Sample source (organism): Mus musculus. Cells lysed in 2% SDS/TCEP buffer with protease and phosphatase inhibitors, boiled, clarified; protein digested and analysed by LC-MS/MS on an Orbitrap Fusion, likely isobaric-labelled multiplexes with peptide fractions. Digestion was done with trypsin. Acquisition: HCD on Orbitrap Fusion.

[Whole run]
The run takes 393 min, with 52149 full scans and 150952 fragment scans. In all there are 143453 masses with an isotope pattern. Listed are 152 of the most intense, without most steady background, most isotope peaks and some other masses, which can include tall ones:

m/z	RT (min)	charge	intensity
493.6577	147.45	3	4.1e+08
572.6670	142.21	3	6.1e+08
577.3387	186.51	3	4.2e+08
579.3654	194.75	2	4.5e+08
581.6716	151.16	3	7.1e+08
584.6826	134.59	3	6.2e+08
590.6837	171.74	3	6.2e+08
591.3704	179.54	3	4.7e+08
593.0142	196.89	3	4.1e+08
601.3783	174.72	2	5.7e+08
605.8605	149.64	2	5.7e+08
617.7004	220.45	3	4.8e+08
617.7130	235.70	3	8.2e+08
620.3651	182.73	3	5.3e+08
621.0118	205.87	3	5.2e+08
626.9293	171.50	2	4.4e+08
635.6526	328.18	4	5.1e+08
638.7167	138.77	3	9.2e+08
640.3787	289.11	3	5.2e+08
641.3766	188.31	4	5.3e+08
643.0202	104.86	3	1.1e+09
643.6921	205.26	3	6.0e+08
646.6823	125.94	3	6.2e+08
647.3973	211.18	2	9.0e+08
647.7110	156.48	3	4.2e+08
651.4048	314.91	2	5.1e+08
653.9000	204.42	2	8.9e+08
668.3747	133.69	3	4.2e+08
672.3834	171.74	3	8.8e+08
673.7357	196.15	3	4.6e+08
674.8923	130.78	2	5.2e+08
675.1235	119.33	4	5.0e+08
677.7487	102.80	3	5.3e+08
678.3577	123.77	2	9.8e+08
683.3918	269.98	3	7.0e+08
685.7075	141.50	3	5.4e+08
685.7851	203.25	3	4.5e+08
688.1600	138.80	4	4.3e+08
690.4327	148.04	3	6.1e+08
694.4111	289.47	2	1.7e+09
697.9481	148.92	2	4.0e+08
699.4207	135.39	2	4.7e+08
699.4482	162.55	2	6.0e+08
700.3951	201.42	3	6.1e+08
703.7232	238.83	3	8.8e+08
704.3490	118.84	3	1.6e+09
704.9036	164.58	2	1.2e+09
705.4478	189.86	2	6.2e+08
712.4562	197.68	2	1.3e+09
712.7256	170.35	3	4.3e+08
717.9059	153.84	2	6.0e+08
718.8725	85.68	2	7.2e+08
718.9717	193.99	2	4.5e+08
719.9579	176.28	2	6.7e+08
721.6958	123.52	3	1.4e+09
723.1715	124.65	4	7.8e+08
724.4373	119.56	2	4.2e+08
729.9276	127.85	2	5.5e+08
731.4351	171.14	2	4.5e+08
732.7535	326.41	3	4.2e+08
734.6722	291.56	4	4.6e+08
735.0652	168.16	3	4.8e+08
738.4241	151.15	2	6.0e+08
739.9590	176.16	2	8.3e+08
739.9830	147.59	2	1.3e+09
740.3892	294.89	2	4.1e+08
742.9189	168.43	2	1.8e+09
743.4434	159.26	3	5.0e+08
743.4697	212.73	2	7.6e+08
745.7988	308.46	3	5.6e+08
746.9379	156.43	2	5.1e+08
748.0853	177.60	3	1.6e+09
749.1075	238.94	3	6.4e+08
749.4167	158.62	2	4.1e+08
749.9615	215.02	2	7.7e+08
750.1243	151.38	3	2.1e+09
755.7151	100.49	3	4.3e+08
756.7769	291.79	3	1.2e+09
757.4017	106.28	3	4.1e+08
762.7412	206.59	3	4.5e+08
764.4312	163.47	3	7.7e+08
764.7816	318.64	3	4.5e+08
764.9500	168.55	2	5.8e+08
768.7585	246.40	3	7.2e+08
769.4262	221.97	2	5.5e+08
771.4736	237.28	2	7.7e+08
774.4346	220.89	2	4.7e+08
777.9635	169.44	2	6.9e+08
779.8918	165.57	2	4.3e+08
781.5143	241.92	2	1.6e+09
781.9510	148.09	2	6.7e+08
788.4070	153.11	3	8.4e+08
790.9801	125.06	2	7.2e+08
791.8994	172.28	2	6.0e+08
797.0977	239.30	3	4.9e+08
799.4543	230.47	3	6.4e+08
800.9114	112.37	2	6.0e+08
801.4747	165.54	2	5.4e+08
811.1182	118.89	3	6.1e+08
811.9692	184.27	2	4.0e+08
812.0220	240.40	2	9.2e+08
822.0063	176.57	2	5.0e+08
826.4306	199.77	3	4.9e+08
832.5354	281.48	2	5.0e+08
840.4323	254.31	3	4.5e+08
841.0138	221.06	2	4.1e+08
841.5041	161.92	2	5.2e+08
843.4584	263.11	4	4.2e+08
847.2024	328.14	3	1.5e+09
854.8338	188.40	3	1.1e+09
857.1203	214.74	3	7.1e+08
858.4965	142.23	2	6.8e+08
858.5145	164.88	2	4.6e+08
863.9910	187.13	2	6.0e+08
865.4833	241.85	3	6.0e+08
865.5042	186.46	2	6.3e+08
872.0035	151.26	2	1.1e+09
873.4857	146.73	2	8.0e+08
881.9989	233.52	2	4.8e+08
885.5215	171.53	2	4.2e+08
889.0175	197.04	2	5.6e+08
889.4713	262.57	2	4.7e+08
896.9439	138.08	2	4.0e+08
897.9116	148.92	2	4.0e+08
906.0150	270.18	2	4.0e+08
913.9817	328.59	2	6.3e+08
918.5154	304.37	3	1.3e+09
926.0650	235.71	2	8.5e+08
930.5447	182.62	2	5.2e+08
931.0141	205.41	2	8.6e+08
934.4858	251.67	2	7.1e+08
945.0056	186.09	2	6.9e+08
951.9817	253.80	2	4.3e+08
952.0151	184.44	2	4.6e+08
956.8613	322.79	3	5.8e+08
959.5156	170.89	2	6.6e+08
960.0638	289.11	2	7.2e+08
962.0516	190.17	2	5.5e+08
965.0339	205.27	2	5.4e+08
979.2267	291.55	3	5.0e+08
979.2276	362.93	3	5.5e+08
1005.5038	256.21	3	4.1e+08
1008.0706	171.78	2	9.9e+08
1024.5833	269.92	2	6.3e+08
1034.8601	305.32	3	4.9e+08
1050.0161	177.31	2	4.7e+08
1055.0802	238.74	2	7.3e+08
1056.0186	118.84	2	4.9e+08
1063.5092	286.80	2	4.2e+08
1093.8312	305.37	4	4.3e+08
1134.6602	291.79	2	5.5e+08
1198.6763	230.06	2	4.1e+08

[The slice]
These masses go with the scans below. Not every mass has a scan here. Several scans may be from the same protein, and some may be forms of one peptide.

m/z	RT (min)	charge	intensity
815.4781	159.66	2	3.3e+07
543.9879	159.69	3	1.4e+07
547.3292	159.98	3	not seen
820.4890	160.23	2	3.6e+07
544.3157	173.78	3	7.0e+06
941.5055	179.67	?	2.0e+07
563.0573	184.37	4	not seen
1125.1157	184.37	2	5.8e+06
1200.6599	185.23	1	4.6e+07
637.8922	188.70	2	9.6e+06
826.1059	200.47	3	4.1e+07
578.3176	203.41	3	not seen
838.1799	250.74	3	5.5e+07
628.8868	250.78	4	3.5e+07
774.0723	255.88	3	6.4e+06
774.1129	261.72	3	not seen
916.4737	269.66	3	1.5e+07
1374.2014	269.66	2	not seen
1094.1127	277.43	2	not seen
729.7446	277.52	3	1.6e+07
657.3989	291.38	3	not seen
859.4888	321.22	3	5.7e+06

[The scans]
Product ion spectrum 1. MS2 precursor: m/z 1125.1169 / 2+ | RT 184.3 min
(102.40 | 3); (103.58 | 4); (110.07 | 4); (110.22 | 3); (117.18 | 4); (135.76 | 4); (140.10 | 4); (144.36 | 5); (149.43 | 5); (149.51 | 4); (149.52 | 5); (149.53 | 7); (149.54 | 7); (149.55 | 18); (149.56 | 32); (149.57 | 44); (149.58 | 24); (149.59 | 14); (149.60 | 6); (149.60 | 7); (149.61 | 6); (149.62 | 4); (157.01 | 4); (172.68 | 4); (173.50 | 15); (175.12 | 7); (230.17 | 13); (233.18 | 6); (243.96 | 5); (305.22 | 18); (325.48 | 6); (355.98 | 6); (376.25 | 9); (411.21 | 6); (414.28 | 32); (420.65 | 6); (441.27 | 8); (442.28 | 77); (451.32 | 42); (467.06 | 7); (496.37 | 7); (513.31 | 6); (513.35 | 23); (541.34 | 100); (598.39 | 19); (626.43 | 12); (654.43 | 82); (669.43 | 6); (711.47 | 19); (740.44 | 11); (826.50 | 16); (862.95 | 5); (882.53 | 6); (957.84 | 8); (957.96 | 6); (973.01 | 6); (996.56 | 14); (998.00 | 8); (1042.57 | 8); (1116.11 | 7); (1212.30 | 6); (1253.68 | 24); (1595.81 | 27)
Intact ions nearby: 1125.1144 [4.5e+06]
Fragment annotation: y1 +K(+304.21) = 451.32, y2 +F = 598.39, y3 +L = 711.47, y4 +D = 826.50, y6 +TD = 1042.57, y8 +PN = 1253.68, y11 +PMN = 1595.81, b1 +(+304.21)-H = 442.28, b2 +V = 541.34, b3 +I = 654.43, b5 +PM = 882.53, b6 +N = 996.56, a1 = 414.28, a2 = 513.35, a3 = 626.43, precursor-H2O++ = 1116.11, imm(H) = 110.07, intact tag = 305.22
Best candidate: (+304.21)-HVIPMNPNTDDLFK(+304.21) (99%)

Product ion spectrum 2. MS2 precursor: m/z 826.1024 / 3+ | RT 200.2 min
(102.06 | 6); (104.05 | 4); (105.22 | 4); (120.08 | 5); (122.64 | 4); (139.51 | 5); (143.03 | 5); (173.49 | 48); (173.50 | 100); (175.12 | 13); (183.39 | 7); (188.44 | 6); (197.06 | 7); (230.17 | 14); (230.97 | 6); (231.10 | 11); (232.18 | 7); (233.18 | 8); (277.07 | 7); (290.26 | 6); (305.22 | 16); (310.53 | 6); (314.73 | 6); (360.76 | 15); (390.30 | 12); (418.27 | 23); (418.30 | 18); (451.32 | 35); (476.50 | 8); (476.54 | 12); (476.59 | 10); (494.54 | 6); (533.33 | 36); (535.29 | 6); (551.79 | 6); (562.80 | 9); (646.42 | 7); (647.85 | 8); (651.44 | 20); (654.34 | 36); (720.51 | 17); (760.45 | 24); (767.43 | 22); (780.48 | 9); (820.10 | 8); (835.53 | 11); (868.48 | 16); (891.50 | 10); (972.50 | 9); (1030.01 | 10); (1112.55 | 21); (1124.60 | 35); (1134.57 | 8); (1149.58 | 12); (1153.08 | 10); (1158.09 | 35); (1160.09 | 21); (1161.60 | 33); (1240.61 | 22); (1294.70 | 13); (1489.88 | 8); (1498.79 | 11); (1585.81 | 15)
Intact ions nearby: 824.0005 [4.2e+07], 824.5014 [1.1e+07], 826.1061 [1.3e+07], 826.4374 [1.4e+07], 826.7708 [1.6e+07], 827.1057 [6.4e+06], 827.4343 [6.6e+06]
Fragment annotation: y1 +R = 175.12, y3 +LK(+304.21) = 720.51, y3++ = 360.76, y4 +D = 835.53, y4++ = 418.27, y8 = 1294.70, y8++ = 647.85, y10 +GF = 1498.79, y11 +S = 1585.81, y14++ +INM = 972.50, y15++ +D = 1030.01, b1 +(+304.21)-I = 418.30, b2 +D = 533.33, b3 +I = 646.42, b4 +N = 760.45, b5 +M = 891.50, a1 = 390.30, precursor-H2O+++ = 820.10, imm(E) = 102.06, imm(M) = 104.05, imm(F) = 120.08, intact tag = 305.22
Best candidate: (+304.21)-IDINMSGFNETDDLK(+304.21)R (99%)
Probably mixed in: (+304.21)-YADLTEDQLPSC(+57.02)ESLK(+304.21)/3 at m/z 826.43, with y1 = 451.32, y3 = 651.44, b3 = 654.34, b4 = 767.43, y4 = 780.48, b5 = 868.48, b7 = 1112.55, y7 = 1124.60, b8 = 1240.61

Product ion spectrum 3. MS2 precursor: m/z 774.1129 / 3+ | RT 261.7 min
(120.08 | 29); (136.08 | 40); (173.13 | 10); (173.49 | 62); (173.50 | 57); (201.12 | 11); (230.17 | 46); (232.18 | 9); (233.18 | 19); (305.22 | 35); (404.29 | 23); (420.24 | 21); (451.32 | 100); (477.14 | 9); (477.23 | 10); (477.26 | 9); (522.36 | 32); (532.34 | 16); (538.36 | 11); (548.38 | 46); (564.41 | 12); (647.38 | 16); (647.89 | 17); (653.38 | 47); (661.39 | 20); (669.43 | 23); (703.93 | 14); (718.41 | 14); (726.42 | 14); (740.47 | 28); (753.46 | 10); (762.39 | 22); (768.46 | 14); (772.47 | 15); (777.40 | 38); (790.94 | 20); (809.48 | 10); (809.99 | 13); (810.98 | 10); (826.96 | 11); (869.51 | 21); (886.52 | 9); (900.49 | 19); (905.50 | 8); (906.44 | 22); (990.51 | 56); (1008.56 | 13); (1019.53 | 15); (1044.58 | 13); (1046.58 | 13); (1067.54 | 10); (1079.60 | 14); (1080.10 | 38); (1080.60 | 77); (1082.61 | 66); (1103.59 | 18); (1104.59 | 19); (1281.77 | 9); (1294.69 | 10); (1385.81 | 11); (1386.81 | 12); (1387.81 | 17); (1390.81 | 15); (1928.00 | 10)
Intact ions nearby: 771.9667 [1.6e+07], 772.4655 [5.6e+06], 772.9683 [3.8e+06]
Fragment annotation: y1 +K(+304.21) = 451.32, y2 +A = 522.36, y3 +F = 669.43, y4 +A = 740.47, y5 +E = 869.51, y8++ +ELK(+304.21) = 772.47, y10++ +LD = 886.52, b1 +(+304.21)-D = 420.24, b4 +ELD = 777.40, b5 +E = 906.44, b6 +L = 1019.53, b7++ +K(+304.21) = 726.42, b8++ +E = 790.94, imm(F) = 120.08, intact tag = 305.22
Best candidate: (+304.21)-DELDELK(+304.21)EAFAK(+304.21) (99%)

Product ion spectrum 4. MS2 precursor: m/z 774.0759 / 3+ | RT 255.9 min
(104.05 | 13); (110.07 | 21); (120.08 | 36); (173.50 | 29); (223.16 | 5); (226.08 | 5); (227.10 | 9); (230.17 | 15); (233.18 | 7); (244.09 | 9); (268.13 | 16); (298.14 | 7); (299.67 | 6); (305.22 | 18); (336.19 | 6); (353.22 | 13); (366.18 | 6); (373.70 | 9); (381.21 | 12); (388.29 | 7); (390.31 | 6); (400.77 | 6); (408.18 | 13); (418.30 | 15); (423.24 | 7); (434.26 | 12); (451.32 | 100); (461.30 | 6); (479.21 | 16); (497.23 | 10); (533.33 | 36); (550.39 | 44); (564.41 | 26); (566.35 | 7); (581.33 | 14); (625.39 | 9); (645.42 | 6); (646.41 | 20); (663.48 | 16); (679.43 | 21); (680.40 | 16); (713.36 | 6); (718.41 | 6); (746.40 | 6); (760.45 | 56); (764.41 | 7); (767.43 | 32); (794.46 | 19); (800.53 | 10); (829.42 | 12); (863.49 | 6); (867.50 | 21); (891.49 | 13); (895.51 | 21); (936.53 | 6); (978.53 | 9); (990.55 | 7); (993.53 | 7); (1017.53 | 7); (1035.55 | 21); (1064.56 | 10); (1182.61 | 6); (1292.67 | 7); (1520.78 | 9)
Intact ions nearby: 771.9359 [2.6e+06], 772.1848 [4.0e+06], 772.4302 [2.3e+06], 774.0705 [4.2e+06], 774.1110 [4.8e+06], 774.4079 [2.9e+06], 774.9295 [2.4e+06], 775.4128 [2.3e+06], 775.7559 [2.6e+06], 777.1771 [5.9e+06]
Compared with scan 2, this peptide measures about 156.08 Da lighter. The peaks in common include that scan's b1, b2, b3, b4 and b5.
Fragment annotation: y1 +K(+304.21) = 451.32, y2 +L = 564.41, y3 +D = 679.43, y4 +D = 794.46, y5 +T = 895.51, b1 +(+304.21)-I = 418.30, b2 +D = 533.33, b3 +I = 646.41, b4 +N = 760.45, b5 +M = 891.49, b6 +S = 978.53, b7 +G = 1035.55, b8 +F = 1182.61, b7-H2O = 1017.53, a1 = 390.31, internal NE-H2O = 226.08, internal NE = 244.09, imm(M) = 104.05, imm(F) = 120.08, intact tag = 305.22
Best candidate: (+304.21)-IDINMSGFNETDDLK(+304.21) (99%)

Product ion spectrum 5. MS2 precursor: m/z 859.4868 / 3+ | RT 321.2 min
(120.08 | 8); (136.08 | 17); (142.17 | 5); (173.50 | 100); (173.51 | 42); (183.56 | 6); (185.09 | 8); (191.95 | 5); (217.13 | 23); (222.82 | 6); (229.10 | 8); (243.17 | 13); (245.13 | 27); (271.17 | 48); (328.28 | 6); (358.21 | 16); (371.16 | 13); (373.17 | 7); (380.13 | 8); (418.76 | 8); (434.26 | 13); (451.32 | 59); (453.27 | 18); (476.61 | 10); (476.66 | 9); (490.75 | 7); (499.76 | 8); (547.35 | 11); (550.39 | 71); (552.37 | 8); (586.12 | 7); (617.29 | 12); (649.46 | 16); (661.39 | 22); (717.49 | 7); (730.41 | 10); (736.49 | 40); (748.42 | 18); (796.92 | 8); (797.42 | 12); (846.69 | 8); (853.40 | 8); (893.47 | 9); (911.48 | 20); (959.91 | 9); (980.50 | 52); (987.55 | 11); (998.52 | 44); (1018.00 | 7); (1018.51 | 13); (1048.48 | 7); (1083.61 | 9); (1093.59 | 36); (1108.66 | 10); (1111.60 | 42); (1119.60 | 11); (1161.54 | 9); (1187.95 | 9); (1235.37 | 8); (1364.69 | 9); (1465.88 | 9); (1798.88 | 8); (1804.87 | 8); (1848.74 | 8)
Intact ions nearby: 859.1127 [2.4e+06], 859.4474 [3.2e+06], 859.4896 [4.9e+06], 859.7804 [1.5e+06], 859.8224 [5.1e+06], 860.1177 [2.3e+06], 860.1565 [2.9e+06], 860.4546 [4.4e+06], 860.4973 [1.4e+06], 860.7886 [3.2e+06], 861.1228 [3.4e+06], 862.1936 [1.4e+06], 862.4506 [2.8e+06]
Fragment annotation: y1 +K(+304.21) = 451.32, y2 +V = 550.39, y3 +V = 649.46, y4 +S = 736.49, y8 = 1108.66, b1 +(+304.21)-E = 434.26, b2 +L = 547.35, b3 +N = 661.39, b4 +S = 748.42, b5 +Y = 911.48, b6 +S = 998.52, b7 +I = 1111.60, b4-H2O = 730.41, b5-H2O = 893.47, b6-H2O = 980.50, b7-H2O = 1093.59, a7 = 1083.61, internal PF-CO = 217.13, internal PF = 245.13, internal IPF = 358.21, internal LGSD = 373.17, internal PFLGSD = 617.29, imm(F) = 120.08, imm(Y) = 136.08
Best candidate: (+304.21)-ELNSYSIPFLGSDISVVK(+304.21) (99%)

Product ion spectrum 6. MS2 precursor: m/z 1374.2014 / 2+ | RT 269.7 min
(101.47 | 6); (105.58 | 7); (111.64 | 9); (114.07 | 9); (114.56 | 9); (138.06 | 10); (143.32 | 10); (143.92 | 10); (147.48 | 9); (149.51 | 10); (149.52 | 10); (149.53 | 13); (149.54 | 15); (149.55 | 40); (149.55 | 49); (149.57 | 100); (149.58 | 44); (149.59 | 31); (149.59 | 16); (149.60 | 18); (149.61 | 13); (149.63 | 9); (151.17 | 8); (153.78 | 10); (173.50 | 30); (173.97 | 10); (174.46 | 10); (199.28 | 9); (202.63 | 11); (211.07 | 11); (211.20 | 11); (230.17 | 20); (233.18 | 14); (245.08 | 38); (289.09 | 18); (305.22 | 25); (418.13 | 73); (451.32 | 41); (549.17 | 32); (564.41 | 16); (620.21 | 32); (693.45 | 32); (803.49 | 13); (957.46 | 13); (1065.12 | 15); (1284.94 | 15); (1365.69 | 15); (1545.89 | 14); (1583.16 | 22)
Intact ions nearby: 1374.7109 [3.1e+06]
Fragment annotation: y1 +K(+304.21) = 451.32, y2 +L = 564.41, y3 +E = 693.45, b2 +(+42.01)-MD = 289.09, b3 +E = 418.13, b4 +M = 549.17, b5 +A = 620.21, precursor-NH3++ = 1365.69, intact tag = 305.22
Best candidate: (+42.01)-MDEMATTQISK(+304.21)DELDELK(+304.21) (90%)

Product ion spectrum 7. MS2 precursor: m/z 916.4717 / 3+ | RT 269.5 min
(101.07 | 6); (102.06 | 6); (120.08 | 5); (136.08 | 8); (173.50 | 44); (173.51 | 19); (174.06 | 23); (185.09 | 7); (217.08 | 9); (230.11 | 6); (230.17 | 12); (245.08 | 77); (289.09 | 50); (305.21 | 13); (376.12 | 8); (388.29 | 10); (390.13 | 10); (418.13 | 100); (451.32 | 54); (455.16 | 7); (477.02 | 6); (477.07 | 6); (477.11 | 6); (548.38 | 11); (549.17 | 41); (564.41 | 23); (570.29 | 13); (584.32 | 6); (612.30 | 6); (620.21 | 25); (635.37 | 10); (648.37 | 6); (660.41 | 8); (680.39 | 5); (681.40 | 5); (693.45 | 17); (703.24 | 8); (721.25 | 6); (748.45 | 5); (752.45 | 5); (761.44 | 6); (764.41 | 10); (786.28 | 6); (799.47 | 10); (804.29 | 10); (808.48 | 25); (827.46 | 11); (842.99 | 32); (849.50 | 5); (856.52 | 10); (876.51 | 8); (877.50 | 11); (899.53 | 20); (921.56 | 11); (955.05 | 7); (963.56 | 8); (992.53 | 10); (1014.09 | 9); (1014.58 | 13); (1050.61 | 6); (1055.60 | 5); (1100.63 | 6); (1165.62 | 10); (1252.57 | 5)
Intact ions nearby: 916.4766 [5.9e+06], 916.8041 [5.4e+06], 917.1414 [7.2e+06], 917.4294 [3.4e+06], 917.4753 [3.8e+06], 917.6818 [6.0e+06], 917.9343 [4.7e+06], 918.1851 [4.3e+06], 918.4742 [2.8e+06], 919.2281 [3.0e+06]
The same neutral mass as scan 6, in a different charge state and at about the same time. The peaks in common include scan 6's b2, b3, b4, b5, y1, y2 and y3.
Fragment annotation: y1 +K(+304.21) = 451.32, y2 +L = 564.41, y3 +E = 693.45, y4 +D = 808.48, y5 +L = 921.56, y6 +E = 1050.61, y7 +D = 1165.62, y8++ +K(+304.21) = 799.47, y9++ +S = 842.99, y10++ +I = 899.53, y11++ +Q = 963.56, y12++ +T = 1014.09, b1 +(+42.01)-M = 174.06, b2 +D = 289.09, b3 +E = 418.13, b4 +M = 549.17, b5 +A = 620.21, b6 +T = 721.25, y11-NH3++ = 955.05, y13-H2O++ = 1055.60, b6-H2O = 703.24, b7-H2O = 804.29, a3 = 390.13, internal DE-CO = 217.08, internal TQ = 230.11, internal DE = 245.08, internal DEM = 376.12, internal SK(+304.21)D = 635.37, internal ISK(+304.21)D = 748.45, internal SK(+304.21)DE = 764.41, imm(Q) = 101.07, imm(E) = 102.06, intact tag = 305.21, y12++ iso1 = 1014.58
Best candidate: (+42.01)-MDEMATTQISK(+304.21)DELDELK(+304.21) (99%)

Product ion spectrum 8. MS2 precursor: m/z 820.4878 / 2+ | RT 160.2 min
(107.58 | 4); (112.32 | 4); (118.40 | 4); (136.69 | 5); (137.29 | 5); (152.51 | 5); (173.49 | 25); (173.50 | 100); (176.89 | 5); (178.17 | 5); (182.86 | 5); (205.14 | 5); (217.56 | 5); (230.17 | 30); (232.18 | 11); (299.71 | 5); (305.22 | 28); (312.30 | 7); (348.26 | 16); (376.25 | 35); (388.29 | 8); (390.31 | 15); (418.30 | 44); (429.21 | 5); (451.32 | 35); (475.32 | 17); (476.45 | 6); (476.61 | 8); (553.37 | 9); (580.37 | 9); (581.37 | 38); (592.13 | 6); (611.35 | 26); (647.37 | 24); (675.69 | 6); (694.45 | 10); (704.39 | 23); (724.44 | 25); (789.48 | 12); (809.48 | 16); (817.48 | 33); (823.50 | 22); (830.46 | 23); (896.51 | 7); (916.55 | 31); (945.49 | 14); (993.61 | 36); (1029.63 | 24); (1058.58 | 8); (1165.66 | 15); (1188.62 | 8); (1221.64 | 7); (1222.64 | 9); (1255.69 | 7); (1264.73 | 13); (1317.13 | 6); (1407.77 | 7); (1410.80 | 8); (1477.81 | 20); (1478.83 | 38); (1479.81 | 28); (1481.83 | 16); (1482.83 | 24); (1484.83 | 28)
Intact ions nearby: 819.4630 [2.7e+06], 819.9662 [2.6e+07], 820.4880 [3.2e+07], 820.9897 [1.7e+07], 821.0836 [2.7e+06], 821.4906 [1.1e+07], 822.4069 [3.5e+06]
Fragment annotation: y1 +K(+304.21) = 451.32, y2 +C(+57.02) = 611.35, y3 +L = 724.44, y4 +V = 823.50, y6 +GI = 993.61, y8 +GD = 1165.66, y9 +V = 1264.73, b1 +(+304.21)-A = 376.25, b2 +V = 475.32, b4 +GD = 647.37, b5 +G = 704.39, b6 +I = 817.48, b7 +V = 916.55, b8 +L = 1029.63, a1 = 348.26, a6 = 789.48, intact tag = 305.22
Best candidate: (+304.21)-AVGDGIVLC(+57.02)K(+304.21) (99%)

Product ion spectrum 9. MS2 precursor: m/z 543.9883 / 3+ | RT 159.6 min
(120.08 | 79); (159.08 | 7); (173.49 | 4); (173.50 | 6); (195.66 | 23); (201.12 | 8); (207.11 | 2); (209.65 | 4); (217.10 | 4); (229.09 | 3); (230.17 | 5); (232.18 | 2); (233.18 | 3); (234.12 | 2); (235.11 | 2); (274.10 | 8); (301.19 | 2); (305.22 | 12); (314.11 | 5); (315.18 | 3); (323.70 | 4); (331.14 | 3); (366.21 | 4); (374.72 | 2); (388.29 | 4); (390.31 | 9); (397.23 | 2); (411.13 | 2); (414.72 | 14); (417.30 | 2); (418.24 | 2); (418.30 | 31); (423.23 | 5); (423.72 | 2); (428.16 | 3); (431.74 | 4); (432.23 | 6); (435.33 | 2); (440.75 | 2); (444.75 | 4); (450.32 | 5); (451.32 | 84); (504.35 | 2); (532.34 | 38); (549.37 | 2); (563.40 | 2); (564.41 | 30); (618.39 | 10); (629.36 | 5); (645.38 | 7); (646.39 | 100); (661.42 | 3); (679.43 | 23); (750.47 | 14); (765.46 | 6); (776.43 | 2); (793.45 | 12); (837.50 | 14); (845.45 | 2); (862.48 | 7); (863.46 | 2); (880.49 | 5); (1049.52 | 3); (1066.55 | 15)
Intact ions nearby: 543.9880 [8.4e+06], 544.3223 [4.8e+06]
Fragment annotation: y1 +K(+304.21) = 451.32, y2 +I = 564.41, y3 +D = 679.43, y4 +A = 750.47, y5 +S = 837.50, b1 +(+304.21)-I = 418.30, b2 +N = 532.34, b3 +N = 646.39, b4 +F = 793.45, b5 +S = 880.49, b7 +AD = 1066.55, y3-H2O = 661.42, b3-NH3 = 629.36, b4-NH3 = 776.43, b5-H2O = 862.48, b5-NH3 = 863.46, a1 = 390.31, a2 = 504.35, a3 = 618.39, a4 = 765.46, internal SA = 159.08, internal FS-CO = 207.11, internal FS-H2O = 217.10, internal NN = 229.09, internal FS = 235.11, internal SAD = 274.10, imm(F) = 120.08, intact tag = 305.22
Best candidate: (+304.21)-INNFSADIK(+304.21) (99%)

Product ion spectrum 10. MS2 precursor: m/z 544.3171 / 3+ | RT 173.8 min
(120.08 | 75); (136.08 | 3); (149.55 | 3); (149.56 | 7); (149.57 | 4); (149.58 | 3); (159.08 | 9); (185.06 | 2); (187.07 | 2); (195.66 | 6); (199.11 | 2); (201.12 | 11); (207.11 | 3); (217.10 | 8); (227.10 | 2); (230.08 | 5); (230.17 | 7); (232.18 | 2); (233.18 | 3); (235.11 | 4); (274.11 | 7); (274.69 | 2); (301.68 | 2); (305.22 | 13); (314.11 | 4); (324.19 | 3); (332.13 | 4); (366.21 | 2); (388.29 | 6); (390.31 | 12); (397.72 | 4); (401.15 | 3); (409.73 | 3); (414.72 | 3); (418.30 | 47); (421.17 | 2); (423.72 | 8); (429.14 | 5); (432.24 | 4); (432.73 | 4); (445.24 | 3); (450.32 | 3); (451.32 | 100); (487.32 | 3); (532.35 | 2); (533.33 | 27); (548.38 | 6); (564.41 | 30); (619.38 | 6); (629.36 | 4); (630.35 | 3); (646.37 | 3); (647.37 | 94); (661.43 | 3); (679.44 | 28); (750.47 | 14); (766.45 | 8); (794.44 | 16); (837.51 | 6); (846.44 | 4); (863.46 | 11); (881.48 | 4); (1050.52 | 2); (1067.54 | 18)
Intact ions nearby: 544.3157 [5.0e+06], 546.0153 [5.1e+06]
Relative to scan 9, this peptide measures about 0.99 Da heavier. The peaks in common include that scan's b1, y1, y2, y3, y4 and y5. Moved by the same mass: scan 9's b2 to 533.33, b3 to 647.37, b4 to 794.44, b5 to 881.48, b7 to 1067.54.
Fragment annotation: y1 +K(+304.21) = 451.32, y2 +I = 564.41, y3 +D = 679.44, y4 +A = 750.47, y5 +S = 837.51, b1 +(+304.21)-I = 418.30, b2 +N(+0.98) = 533.33, b3 +N = 647.37, b4 +F = 794.44, b5 +S = 881.48, b7 +AD = 1067.54, y3-H2O = 661.43, b3-H2O = 629.36, b3-NH3 = 630.35, b5-H2O = 863.46, b7-NH3 = 1050.52, a1 = 390.31, a3 = 619.38, a4 = 766.45, internal SA = 159.08, internal AD = 187.07, internal FS-CO = 207.11, internal FS-H2O = 217.10, internal N(+0.98)N = 230.08, internal FS = 235.11, internal SAD = 274.11, internal FSAD = 421.17, imm(F) = 120.08, intact tag = 305.22
Best candidate: (+304.21)-IN(+0.98)NFSADIK(+304.21) (80%); alternatively (+304.21)-INN(+0.98)FSADIK(+304.21) (20%)

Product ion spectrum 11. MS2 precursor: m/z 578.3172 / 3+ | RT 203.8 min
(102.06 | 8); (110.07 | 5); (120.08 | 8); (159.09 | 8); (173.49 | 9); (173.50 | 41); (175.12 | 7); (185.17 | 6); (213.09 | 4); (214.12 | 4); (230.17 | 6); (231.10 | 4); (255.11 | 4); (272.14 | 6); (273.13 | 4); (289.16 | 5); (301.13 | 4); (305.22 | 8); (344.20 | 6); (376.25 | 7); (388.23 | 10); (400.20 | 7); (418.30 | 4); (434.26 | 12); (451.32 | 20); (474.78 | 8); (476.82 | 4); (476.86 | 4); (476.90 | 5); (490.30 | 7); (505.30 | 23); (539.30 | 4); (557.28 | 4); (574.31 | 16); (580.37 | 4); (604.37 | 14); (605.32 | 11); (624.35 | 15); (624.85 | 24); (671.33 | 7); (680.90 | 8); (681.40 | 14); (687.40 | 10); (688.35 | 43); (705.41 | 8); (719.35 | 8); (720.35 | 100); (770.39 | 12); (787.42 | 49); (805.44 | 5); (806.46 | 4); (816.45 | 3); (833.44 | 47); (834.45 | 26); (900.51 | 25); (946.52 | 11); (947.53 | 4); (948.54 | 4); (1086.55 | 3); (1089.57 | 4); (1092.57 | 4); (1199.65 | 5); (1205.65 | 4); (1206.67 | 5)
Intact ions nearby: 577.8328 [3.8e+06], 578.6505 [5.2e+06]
Fragment annotation: y1 +R = 175.12, y2 +N = 289.16, y3 +V = 388.23, y4 +W = 574.31, y5 +N = 688.35, y6 +V = 787.42, y7 +I = 900.51, b1 +(+304.21)-A = 376.25, b2 +N = 490.30, b3 +D = 605.32, b4 +D = 720.35, b5 +I = 833.44, b6 +I = 946.52, y2-NH3 = 272.14, y4-NH3 = 557.28, y5-NH3 = 671.33, y6-NH3 = 770.39, a5 = 805.44, internal VN = 214.12, internal NW-CO = 273.13, internal NW = 301.13, internal VNW = 400.20, imm(W) = 159.09, intact tag = 305.22
Best candidate: (+304.21)-ANDDIIVNWVNR (99%)
Probably mixed in: (+304.21)-EAVTEILGIEPDREK(+304.21)/4 at m/z 577.58, with y1 = 451.32, b2 = 505.30, y2 = 580.37, b3 = 604.37, b4 = 705.41, b5 = 834.45, b6 = 947.53

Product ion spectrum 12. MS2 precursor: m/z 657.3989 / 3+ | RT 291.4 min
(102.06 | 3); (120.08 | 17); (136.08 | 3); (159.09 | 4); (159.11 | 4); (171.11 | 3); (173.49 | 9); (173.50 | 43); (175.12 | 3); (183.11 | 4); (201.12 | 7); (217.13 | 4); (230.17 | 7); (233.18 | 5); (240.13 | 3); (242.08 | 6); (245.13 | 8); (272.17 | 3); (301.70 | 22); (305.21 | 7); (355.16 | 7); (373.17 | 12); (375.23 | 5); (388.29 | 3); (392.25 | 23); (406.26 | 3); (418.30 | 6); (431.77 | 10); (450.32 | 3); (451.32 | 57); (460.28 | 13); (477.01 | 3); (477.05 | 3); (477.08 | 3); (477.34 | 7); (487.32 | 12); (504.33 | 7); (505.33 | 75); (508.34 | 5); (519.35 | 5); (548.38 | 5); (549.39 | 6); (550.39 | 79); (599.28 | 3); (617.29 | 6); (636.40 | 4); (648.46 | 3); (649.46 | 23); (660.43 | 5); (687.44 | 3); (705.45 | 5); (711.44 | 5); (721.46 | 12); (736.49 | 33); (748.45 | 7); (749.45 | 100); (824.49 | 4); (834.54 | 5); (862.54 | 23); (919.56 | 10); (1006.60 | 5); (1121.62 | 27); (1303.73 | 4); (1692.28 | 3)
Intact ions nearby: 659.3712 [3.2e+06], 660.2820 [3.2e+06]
Relative to scan 5, the neutral mass is about 606.26 Da lighter. The peaks in common include scan 5's y1, y2, y3 and y4. Shifted by that mass: that scan's b6 to 392.25 (b1 here), b7 to 505.33 (b2 here).
Fragment annotation: y1 +K(+304.21) = 451.32, y2 +V = 550.39, y3 +V = 649.46, y4 +S = 736.49, b1 +(+304.21)-S = 392.25, b2 +I = 505.33, b4 +PF = 749.45, b5 +L = 862.54, b6 +G = 919.56, b7 +S = 1006.60, b8 +D = 1121.62, b2-H2O = 487.32, b10-H2O = 1303.73, a2 = 477.34, a4 = 721.46, a5 = 834.54, internal LG = 171.11, internal IS-H2O = 183.11, internal IS = 201.12, internal PF-CO = 217.13, internal PF = 245.13, internal LGSD = 373.17, internal PFLGSD = 617.29, imm(F) = 120.08, intact tag = 305.21
Best candidate: (+304.21)-SIPFLGSDISVVK(+304.21) (99%)

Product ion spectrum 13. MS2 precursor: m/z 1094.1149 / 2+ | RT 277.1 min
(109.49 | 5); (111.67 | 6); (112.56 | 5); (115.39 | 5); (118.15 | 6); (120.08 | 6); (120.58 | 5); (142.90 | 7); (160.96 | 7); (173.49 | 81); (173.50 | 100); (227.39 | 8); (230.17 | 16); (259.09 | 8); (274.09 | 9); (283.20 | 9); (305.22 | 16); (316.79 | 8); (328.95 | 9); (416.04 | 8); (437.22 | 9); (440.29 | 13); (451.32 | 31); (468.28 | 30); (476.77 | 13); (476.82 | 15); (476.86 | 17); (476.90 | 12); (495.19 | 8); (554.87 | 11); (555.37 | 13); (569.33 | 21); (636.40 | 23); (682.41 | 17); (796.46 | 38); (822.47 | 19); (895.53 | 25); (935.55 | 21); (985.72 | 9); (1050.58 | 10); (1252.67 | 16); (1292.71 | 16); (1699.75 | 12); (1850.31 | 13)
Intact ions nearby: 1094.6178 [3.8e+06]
Fragment annotation: y1 +K(+304.21) = 451.32, y3 +GQ = 636.40, y5 +GE = 822.47, y6 +L = 935.55, y7 +D = 1050.58, y9 +LE = 1292.71, b1 +(+304.21)-Y = 468.28, b2 +T = 569.33, b3 +L = 682.41, b4 +N = 796.46, b5 +V = 895.53, b8 +LED = 1252.67, a1 = 440.29, intact tag = 305.22
Best candidate: (+304.21)-YTLNVLEDLGEGQK(+304.21) (99%)

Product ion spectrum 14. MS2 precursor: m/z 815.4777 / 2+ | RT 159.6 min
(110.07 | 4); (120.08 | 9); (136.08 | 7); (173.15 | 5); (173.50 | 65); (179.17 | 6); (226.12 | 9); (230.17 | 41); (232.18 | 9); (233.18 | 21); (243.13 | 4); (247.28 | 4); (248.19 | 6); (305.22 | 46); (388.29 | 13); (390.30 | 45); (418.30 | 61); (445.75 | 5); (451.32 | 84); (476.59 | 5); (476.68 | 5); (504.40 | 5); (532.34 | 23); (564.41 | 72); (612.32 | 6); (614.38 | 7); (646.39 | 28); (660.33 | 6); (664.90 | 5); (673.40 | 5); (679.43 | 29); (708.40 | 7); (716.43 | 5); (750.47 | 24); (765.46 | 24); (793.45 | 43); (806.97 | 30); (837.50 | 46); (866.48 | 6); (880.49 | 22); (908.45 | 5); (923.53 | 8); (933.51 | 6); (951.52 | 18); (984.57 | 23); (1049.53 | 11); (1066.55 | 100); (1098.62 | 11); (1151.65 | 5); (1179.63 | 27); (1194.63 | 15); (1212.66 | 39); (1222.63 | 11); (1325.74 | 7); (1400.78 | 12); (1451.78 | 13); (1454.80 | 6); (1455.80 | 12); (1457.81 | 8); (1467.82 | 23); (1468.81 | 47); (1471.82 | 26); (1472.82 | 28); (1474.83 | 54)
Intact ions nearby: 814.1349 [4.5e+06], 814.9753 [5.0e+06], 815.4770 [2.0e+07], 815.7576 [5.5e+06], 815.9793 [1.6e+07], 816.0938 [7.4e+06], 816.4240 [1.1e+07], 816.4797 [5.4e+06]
Same neutral mass as scan 9, at another charge and at about the same time. The peaks in common include that scan's b4, b5, b7, y1, y2, y3, y4 and y5.
Fragment annotation: y1 +K(+304.21) = 451.32, y2 +I = 564.41, y3 +D = 679.43, y4 +A = 750.47, y5 +S = 837.50, y6 +F = 984.57, y7 +N = 1098.62, y8 +N = 1212.66, b1 +(+304.21)-I = 418.30, b2 +N = 532.34, b3 +N = 646.39, b4 +F = 793.45, b5 +S = 880.49, b6 +A = 951.52, b7 +D = 1066.55, b8 +I = 1179.63, b6-H2O = 933.51, b7-NH3 = 1049.53, a1 = 390.30, a4 = 765.46, a6 = 923.53, a8 = 1151.65, precursor-NH3++ = 806.97, imm(F) = 120.08, intact tag = 305.22
Best candidate: (+304.21)-INNFSADIK(+304.21) (99%)

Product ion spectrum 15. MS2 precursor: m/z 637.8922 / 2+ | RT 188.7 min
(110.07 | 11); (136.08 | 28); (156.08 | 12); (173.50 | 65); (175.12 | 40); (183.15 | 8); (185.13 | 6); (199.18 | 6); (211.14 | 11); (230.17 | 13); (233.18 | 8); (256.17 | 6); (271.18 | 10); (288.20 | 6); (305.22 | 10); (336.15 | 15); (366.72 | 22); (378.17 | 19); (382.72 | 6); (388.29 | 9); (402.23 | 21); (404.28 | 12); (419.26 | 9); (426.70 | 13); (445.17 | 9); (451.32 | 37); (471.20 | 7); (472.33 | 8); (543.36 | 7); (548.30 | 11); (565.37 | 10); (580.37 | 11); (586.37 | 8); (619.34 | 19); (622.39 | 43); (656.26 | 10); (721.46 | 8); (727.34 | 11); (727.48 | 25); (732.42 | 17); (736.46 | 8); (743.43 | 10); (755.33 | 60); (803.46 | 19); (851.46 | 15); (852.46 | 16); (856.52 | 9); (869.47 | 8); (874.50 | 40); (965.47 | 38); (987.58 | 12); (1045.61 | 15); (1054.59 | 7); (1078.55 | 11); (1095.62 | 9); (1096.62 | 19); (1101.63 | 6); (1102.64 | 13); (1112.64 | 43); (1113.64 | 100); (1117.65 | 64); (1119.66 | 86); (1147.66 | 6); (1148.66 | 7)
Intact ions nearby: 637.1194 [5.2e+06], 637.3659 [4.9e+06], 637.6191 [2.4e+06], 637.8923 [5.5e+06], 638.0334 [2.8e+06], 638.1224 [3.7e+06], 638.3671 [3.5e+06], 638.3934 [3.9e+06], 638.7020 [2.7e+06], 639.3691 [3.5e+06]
Fragment annotation: y1 +R = 175.12, y2 +L = 288.20, y4 +AL = 472.33, y5 +A = 543.36, y7 +AL = 727.48, y8 +E = 856.52, b1 +(+304.21)-N = 419.26, b2 +E = 548.30, b3 +A = 619.34, b4 +L = 732.42, b5 +A = 803.46, b6 +A = 874.50, b7 +L = 987.58, y2-NH3 = 271.18, intact tag = 305.22
Best candidate: (+304.21)-NEALAALLR (99%)

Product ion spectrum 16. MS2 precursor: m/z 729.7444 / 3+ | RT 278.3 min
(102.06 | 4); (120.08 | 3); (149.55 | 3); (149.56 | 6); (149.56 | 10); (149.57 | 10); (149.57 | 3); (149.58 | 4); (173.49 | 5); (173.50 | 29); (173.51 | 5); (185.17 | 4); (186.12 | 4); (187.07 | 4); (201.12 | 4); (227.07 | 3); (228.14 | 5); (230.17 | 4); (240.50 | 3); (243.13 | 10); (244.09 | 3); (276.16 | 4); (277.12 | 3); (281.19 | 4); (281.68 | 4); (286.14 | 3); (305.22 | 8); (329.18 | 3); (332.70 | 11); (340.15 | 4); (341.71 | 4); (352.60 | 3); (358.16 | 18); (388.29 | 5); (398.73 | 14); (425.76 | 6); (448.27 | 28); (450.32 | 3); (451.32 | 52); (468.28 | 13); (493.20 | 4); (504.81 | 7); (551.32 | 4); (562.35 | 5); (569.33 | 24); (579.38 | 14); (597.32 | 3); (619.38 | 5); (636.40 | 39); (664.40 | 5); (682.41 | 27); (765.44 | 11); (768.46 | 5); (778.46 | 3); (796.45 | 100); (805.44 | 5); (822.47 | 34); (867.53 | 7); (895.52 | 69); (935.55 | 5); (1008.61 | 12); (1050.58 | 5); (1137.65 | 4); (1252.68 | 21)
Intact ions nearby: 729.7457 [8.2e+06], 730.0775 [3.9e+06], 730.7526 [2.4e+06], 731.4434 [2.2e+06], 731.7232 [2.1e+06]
The same neutral mass as scan 13, at another charge. The peaks in common include that scan's b4, b5, b8, y1, y3, y5, y6 and y7.
Fragment annotation: y1 +K(+304.21) = 451.32, y2 +Q = 579.38, y3 +G = 636.40, y4 +E = 765.44, y5 +G = 822.47, y6 +L = 935.55, y7 +D = 1050.58, b1 +(+304.21)-Y = 468.28, b2 +T = 569.33, b3 +L = 682.41, b4 +N = 796.45, b5 +V = 895.52, b6 +L = 1008.61, b7 +E = 1137.65, b8 +D = 1252.68, y2-NH3 = 562.35, y2-NH3++ = 281.68, y3-NH3 = 619.38, y5-NH3 = 805.44, b2-H2O = 551.32, b3-H2O = 664.40, a4 = 768.46, a5 = 867.53, internal GE = 187.07, internal LN = 228.14, internal LE = 243.13, internal GEG = 244.09, internal DLG = 286.14, internal TLN = 329.18, internal LED-H2O = 340.15, internal LED = 358.16, imm(E) = 102.06, intact tag = 305.22
Best candidate: (+304.21)-YTLNVLEDLGEGQK(+304.21) (99%)

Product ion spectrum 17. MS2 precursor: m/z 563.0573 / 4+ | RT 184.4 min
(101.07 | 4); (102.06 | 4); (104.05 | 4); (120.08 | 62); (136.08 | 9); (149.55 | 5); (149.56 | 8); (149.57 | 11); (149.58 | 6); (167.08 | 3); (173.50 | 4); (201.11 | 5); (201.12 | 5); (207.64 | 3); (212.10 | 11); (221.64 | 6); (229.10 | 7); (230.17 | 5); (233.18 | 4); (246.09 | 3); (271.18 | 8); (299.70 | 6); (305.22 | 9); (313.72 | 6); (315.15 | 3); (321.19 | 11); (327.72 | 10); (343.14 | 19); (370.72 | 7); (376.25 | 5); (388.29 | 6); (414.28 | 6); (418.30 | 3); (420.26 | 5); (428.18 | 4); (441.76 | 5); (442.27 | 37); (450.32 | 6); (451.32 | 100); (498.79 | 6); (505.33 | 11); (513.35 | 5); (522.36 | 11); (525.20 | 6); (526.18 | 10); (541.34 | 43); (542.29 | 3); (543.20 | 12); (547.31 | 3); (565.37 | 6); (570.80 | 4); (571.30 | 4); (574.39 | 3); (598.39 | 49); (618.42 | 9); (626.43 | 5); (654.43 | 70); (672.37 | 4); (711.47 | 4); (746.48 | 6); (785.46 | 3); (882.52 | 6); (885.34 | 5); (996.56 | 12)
The same neutral mass as scan 1, in a different charge state and at about the same time. The peaks in common include scan 1's b1, b2, b3, b5, b6, y1, y2 and y3.
Fragment annotation: y1 +K(+304.21) = 451.32, y2 +F = 598.39, y2++ = 299.70, y3 +L = 711.47, b1 +(+304.21)-H = 442.27, b1++ = 221.64, b2 +V = 541.34, b2++ = 271.18, b3 +I = 654.43, b3++ = 327.72, b4++ +P = 376.25, b5 +M = 882.52, b5++ = 441.76, b6 +N = 996.56, b6++ = 498.79, b7++ +P = 547.31, a1 = 414.28, a2 = 513.35, a3 = 626.43, internal PM-CO = 201.11, internal NP = 212.10, internal PM = 229.10, internal MN = 246.09, internal PMN = 343.14, internal PNTD = 428.18, internal PNTDD = 543.20, imm(M) = 104.05, imm(F) = 120.08, intact tag = 305.22
Best candidate: (+304.21)-HVIPMNPNTDDLFK(+304.21) (90%)

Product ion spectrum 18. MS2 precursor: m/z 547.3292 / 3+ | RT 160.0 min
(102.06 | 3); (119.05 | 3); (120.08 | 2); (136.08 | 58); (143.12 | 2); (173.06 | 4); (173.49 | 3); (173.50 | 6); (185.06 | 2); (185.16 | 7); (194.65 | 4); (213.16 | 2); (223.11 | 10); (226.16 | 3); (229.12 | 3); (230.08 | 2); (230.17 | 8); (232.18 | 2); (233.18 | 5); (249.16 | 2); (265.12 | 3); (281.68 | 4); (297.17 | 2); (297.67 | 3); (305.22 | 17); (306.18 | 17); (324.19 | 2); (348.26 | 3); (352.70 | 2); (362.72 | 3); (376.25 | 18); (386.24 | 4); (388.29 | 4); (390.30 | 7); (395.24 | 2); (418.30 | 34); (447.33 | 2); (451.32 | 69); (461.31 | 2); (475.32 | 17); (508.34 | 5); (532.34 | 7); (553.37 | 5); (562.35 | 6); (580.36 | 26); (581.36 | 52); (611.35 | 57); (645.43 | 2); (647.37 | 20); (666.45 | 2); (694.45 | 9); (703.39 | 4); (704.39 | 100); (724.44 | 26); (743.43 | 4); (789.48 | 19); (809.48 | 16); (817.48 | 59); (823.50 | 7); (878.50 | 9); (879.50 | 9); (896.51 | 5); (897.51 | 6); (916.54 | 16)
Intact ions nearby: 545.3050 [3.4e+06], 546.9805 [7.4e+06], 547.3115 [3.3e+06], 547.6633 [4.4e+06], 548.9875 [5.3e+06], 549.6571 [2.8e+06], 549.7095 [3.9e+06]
Same neutral mass as scan 8, at another charge and at about the same time. The peaks in common include scan 8's b4, b5, b6, b7, y1, y2, y3 and y4.
Fragment annotation: y1 +K(+304.21) = 451.32, y1++ = 226.16, y2 +C(+57.02) = 611.35, y2++ = 306.18, y3 +L = 724.44, y3++ = 362.72, y4 +V = 823.50, b1 +(+304.21)-A = 376.25, b2 +V = 475.32, b3 +G = 532.34, b4 +D = 647.37, b5 +G = 704.39, b6 +I = 817.48, b7 +V = 916.54, y2-NH3++ = 297.67, a1 = 348.26, a2 = 447.33, a6 = 789.48, internal GD = 173.06, internal IV-CO = 185.16, internal IV = 213.16, internal GDG = 230.08, intact tag = 305.22
Best candidate: (+304.21)-AVGDGIVLC(+57.02)K(+304.21) (99%)

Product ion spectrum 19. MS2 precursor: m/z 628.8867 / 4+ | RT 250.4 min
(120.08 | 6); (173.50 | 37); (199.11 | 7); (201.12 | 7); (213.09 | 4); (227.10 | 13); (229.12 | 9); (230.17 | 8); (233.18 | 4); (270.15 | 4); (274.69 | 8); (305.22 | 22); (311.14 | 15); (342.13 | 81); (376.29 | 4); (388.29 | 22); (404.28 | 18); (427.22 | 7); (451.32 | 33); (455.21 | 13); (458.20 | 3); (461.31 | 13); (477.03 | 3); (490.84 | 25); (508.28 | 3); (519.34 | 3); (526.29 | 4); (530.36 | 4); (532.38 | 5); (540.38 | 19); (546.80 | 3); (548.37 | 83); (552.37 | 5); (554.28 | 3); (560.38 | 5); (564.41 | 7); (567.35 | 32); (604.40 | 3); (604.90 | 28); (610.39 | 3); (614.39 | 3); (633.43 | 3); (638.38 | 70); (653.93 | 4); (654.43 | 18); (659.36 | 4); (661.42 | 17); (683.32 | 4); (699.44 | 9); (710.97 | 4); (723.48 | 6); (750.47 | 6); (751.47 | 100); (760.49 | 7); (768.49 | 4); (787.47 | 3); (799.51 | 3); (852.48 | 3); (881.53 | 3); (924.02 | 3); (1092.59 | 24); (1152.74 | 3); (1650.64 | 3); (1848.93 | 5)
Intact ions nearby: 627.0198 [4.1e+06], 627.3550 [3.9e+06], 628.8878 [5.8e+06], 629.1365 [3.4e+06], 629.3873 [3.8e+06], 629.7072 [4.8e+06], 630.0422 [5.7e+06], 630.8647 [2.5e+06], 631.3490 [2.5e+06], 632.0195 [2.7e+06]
Fragment annotation: y1 +K(+304.21) = 451.32, y2 +P = 548.37, y2++ = 274.69, y3++ +K(+304.21) = 490.84, y4++ +V = 540.38, y5++ +E = 604.90, y6++ +V = 654.43, y7++ +L = 710.97, y8++ +D = 768.49, y10++ +PE = 881.53, b1 +(+304.21)-V = 404.28, b2 +Y = 567.35, b3 +A = 638.38, b4 +L = 751.47, b7 +PED = 1092.59, y2-H2O = 530.36, a1 = 376.29, a3 = 610.39, a4 = 723.48, internal PE-CO = 199.11, internal DL-CO = 201.12, internal PE = 227.10, internal DL = 229.12, internal PED = 342.13, internal LPED = 455.21, internal VK(+304.21) = 532.38, internal PEDLV = 554.28, internal EVK(+304.21) = 661.42, internal PEDLVE = 683.32, internal VEVK(+304.21) = 760.49, intact tag = 305.22
Best candidate: (+304.21)-VYALPEDLVEVK(+304.21)PK(+304.21) (99%)

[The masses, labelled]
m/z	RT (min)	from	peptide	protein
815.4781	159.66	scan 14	(+304.21)-INNFSADIK(+304.21)	Pls3
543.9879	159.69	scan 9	(+304.21)-INNFSADIK(+304.21)	Pls3
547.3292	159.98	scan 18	(+304.21)-AVGDGIVLC(+57.02)K(+304.21)	Pls3 (or a close relative)
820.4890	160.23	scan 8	(+304.21)-AVGDGIVLC(+57.02)K(+304.21)	Pls3 (or a close relative)
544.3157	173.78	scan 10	(+304.21)-IN(+0.98)NFSADIK(+304.21) (site uncertain)	Pls3
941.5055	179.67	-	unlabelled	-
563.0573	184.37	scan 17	(+304.21)-HVIPMNPNTDDLFK(+304.21)	Pls3
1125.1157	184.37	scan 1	(+304.21)-HVIPMNPNTDDLFK(+304.21)	Pls3
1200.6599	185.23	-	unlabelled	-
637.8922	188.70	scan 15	(+304.21)-NEALAALLR	Pls3
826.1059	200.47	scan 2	(+304.21)-IDINMSGFNETDDLK(+304.21)R	Pls3
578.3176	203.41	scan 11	(+304.21)-ANDDIIVNWVNR	Pls3
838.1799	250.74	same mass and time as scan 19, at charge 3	(+304.21)-VYALPEDLVEVK(+304.21)PK(+304.21)	Pls3
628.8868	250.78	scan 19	(+304.21)-VYALPEDLVEVK(+304.21)PK(+304.21)	Pls3
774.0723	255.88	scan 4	(+304.21)-IDINMSGFNETDDLK(+304.21)	Pls3
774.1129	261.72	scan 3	(+304.21)-DELDELK(+304.21)EAFAK(+304.21)	Pls3
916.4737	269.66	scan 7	(+42.01)-MDEMATTQISK(+304.21)DELDELK(+304.21)	Pls3
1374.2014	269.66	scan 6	(+42.01)-MDEMATTQISK(+304.21)DELDELK(+304.21)	Pls3
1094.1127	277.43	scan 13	(+304.21)-YTLNVLEDLGEGQK(+304.21)	Pls3
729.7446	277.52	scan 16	(+304.21)-YTLNVLEDLGEGQK(+304.21)	Pls3
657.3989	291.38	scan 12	(+304.21)-SIPFLGSDISVVK(+304.21)	Sccpdh
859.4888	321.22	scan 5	(+304.21)-ELNSYSIPFLGSDISVVK(+304.21)	Sccpdh

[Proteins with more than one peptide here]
- Scans 1, 2, 3, 4, 6, 7, 8, 9, 10, 11, 13, 14, 15, 16, 17, 18 and 19: 11 peptides of Plastin-3 (Pls3, Q99K51). These scans cover residues 1-23, 145-168, 248-256, 289-297, 321-336, 505-530 and 600-613 of its 630 residues. 1 of the peptides could also come from a close relative.
- Scans 5 and 12: 2 peptides of Saccharopine dehydrogenase-like oxidoreductase (Sccpdh, Q8R127). These scans cover residues 240-257 of its 429 residues.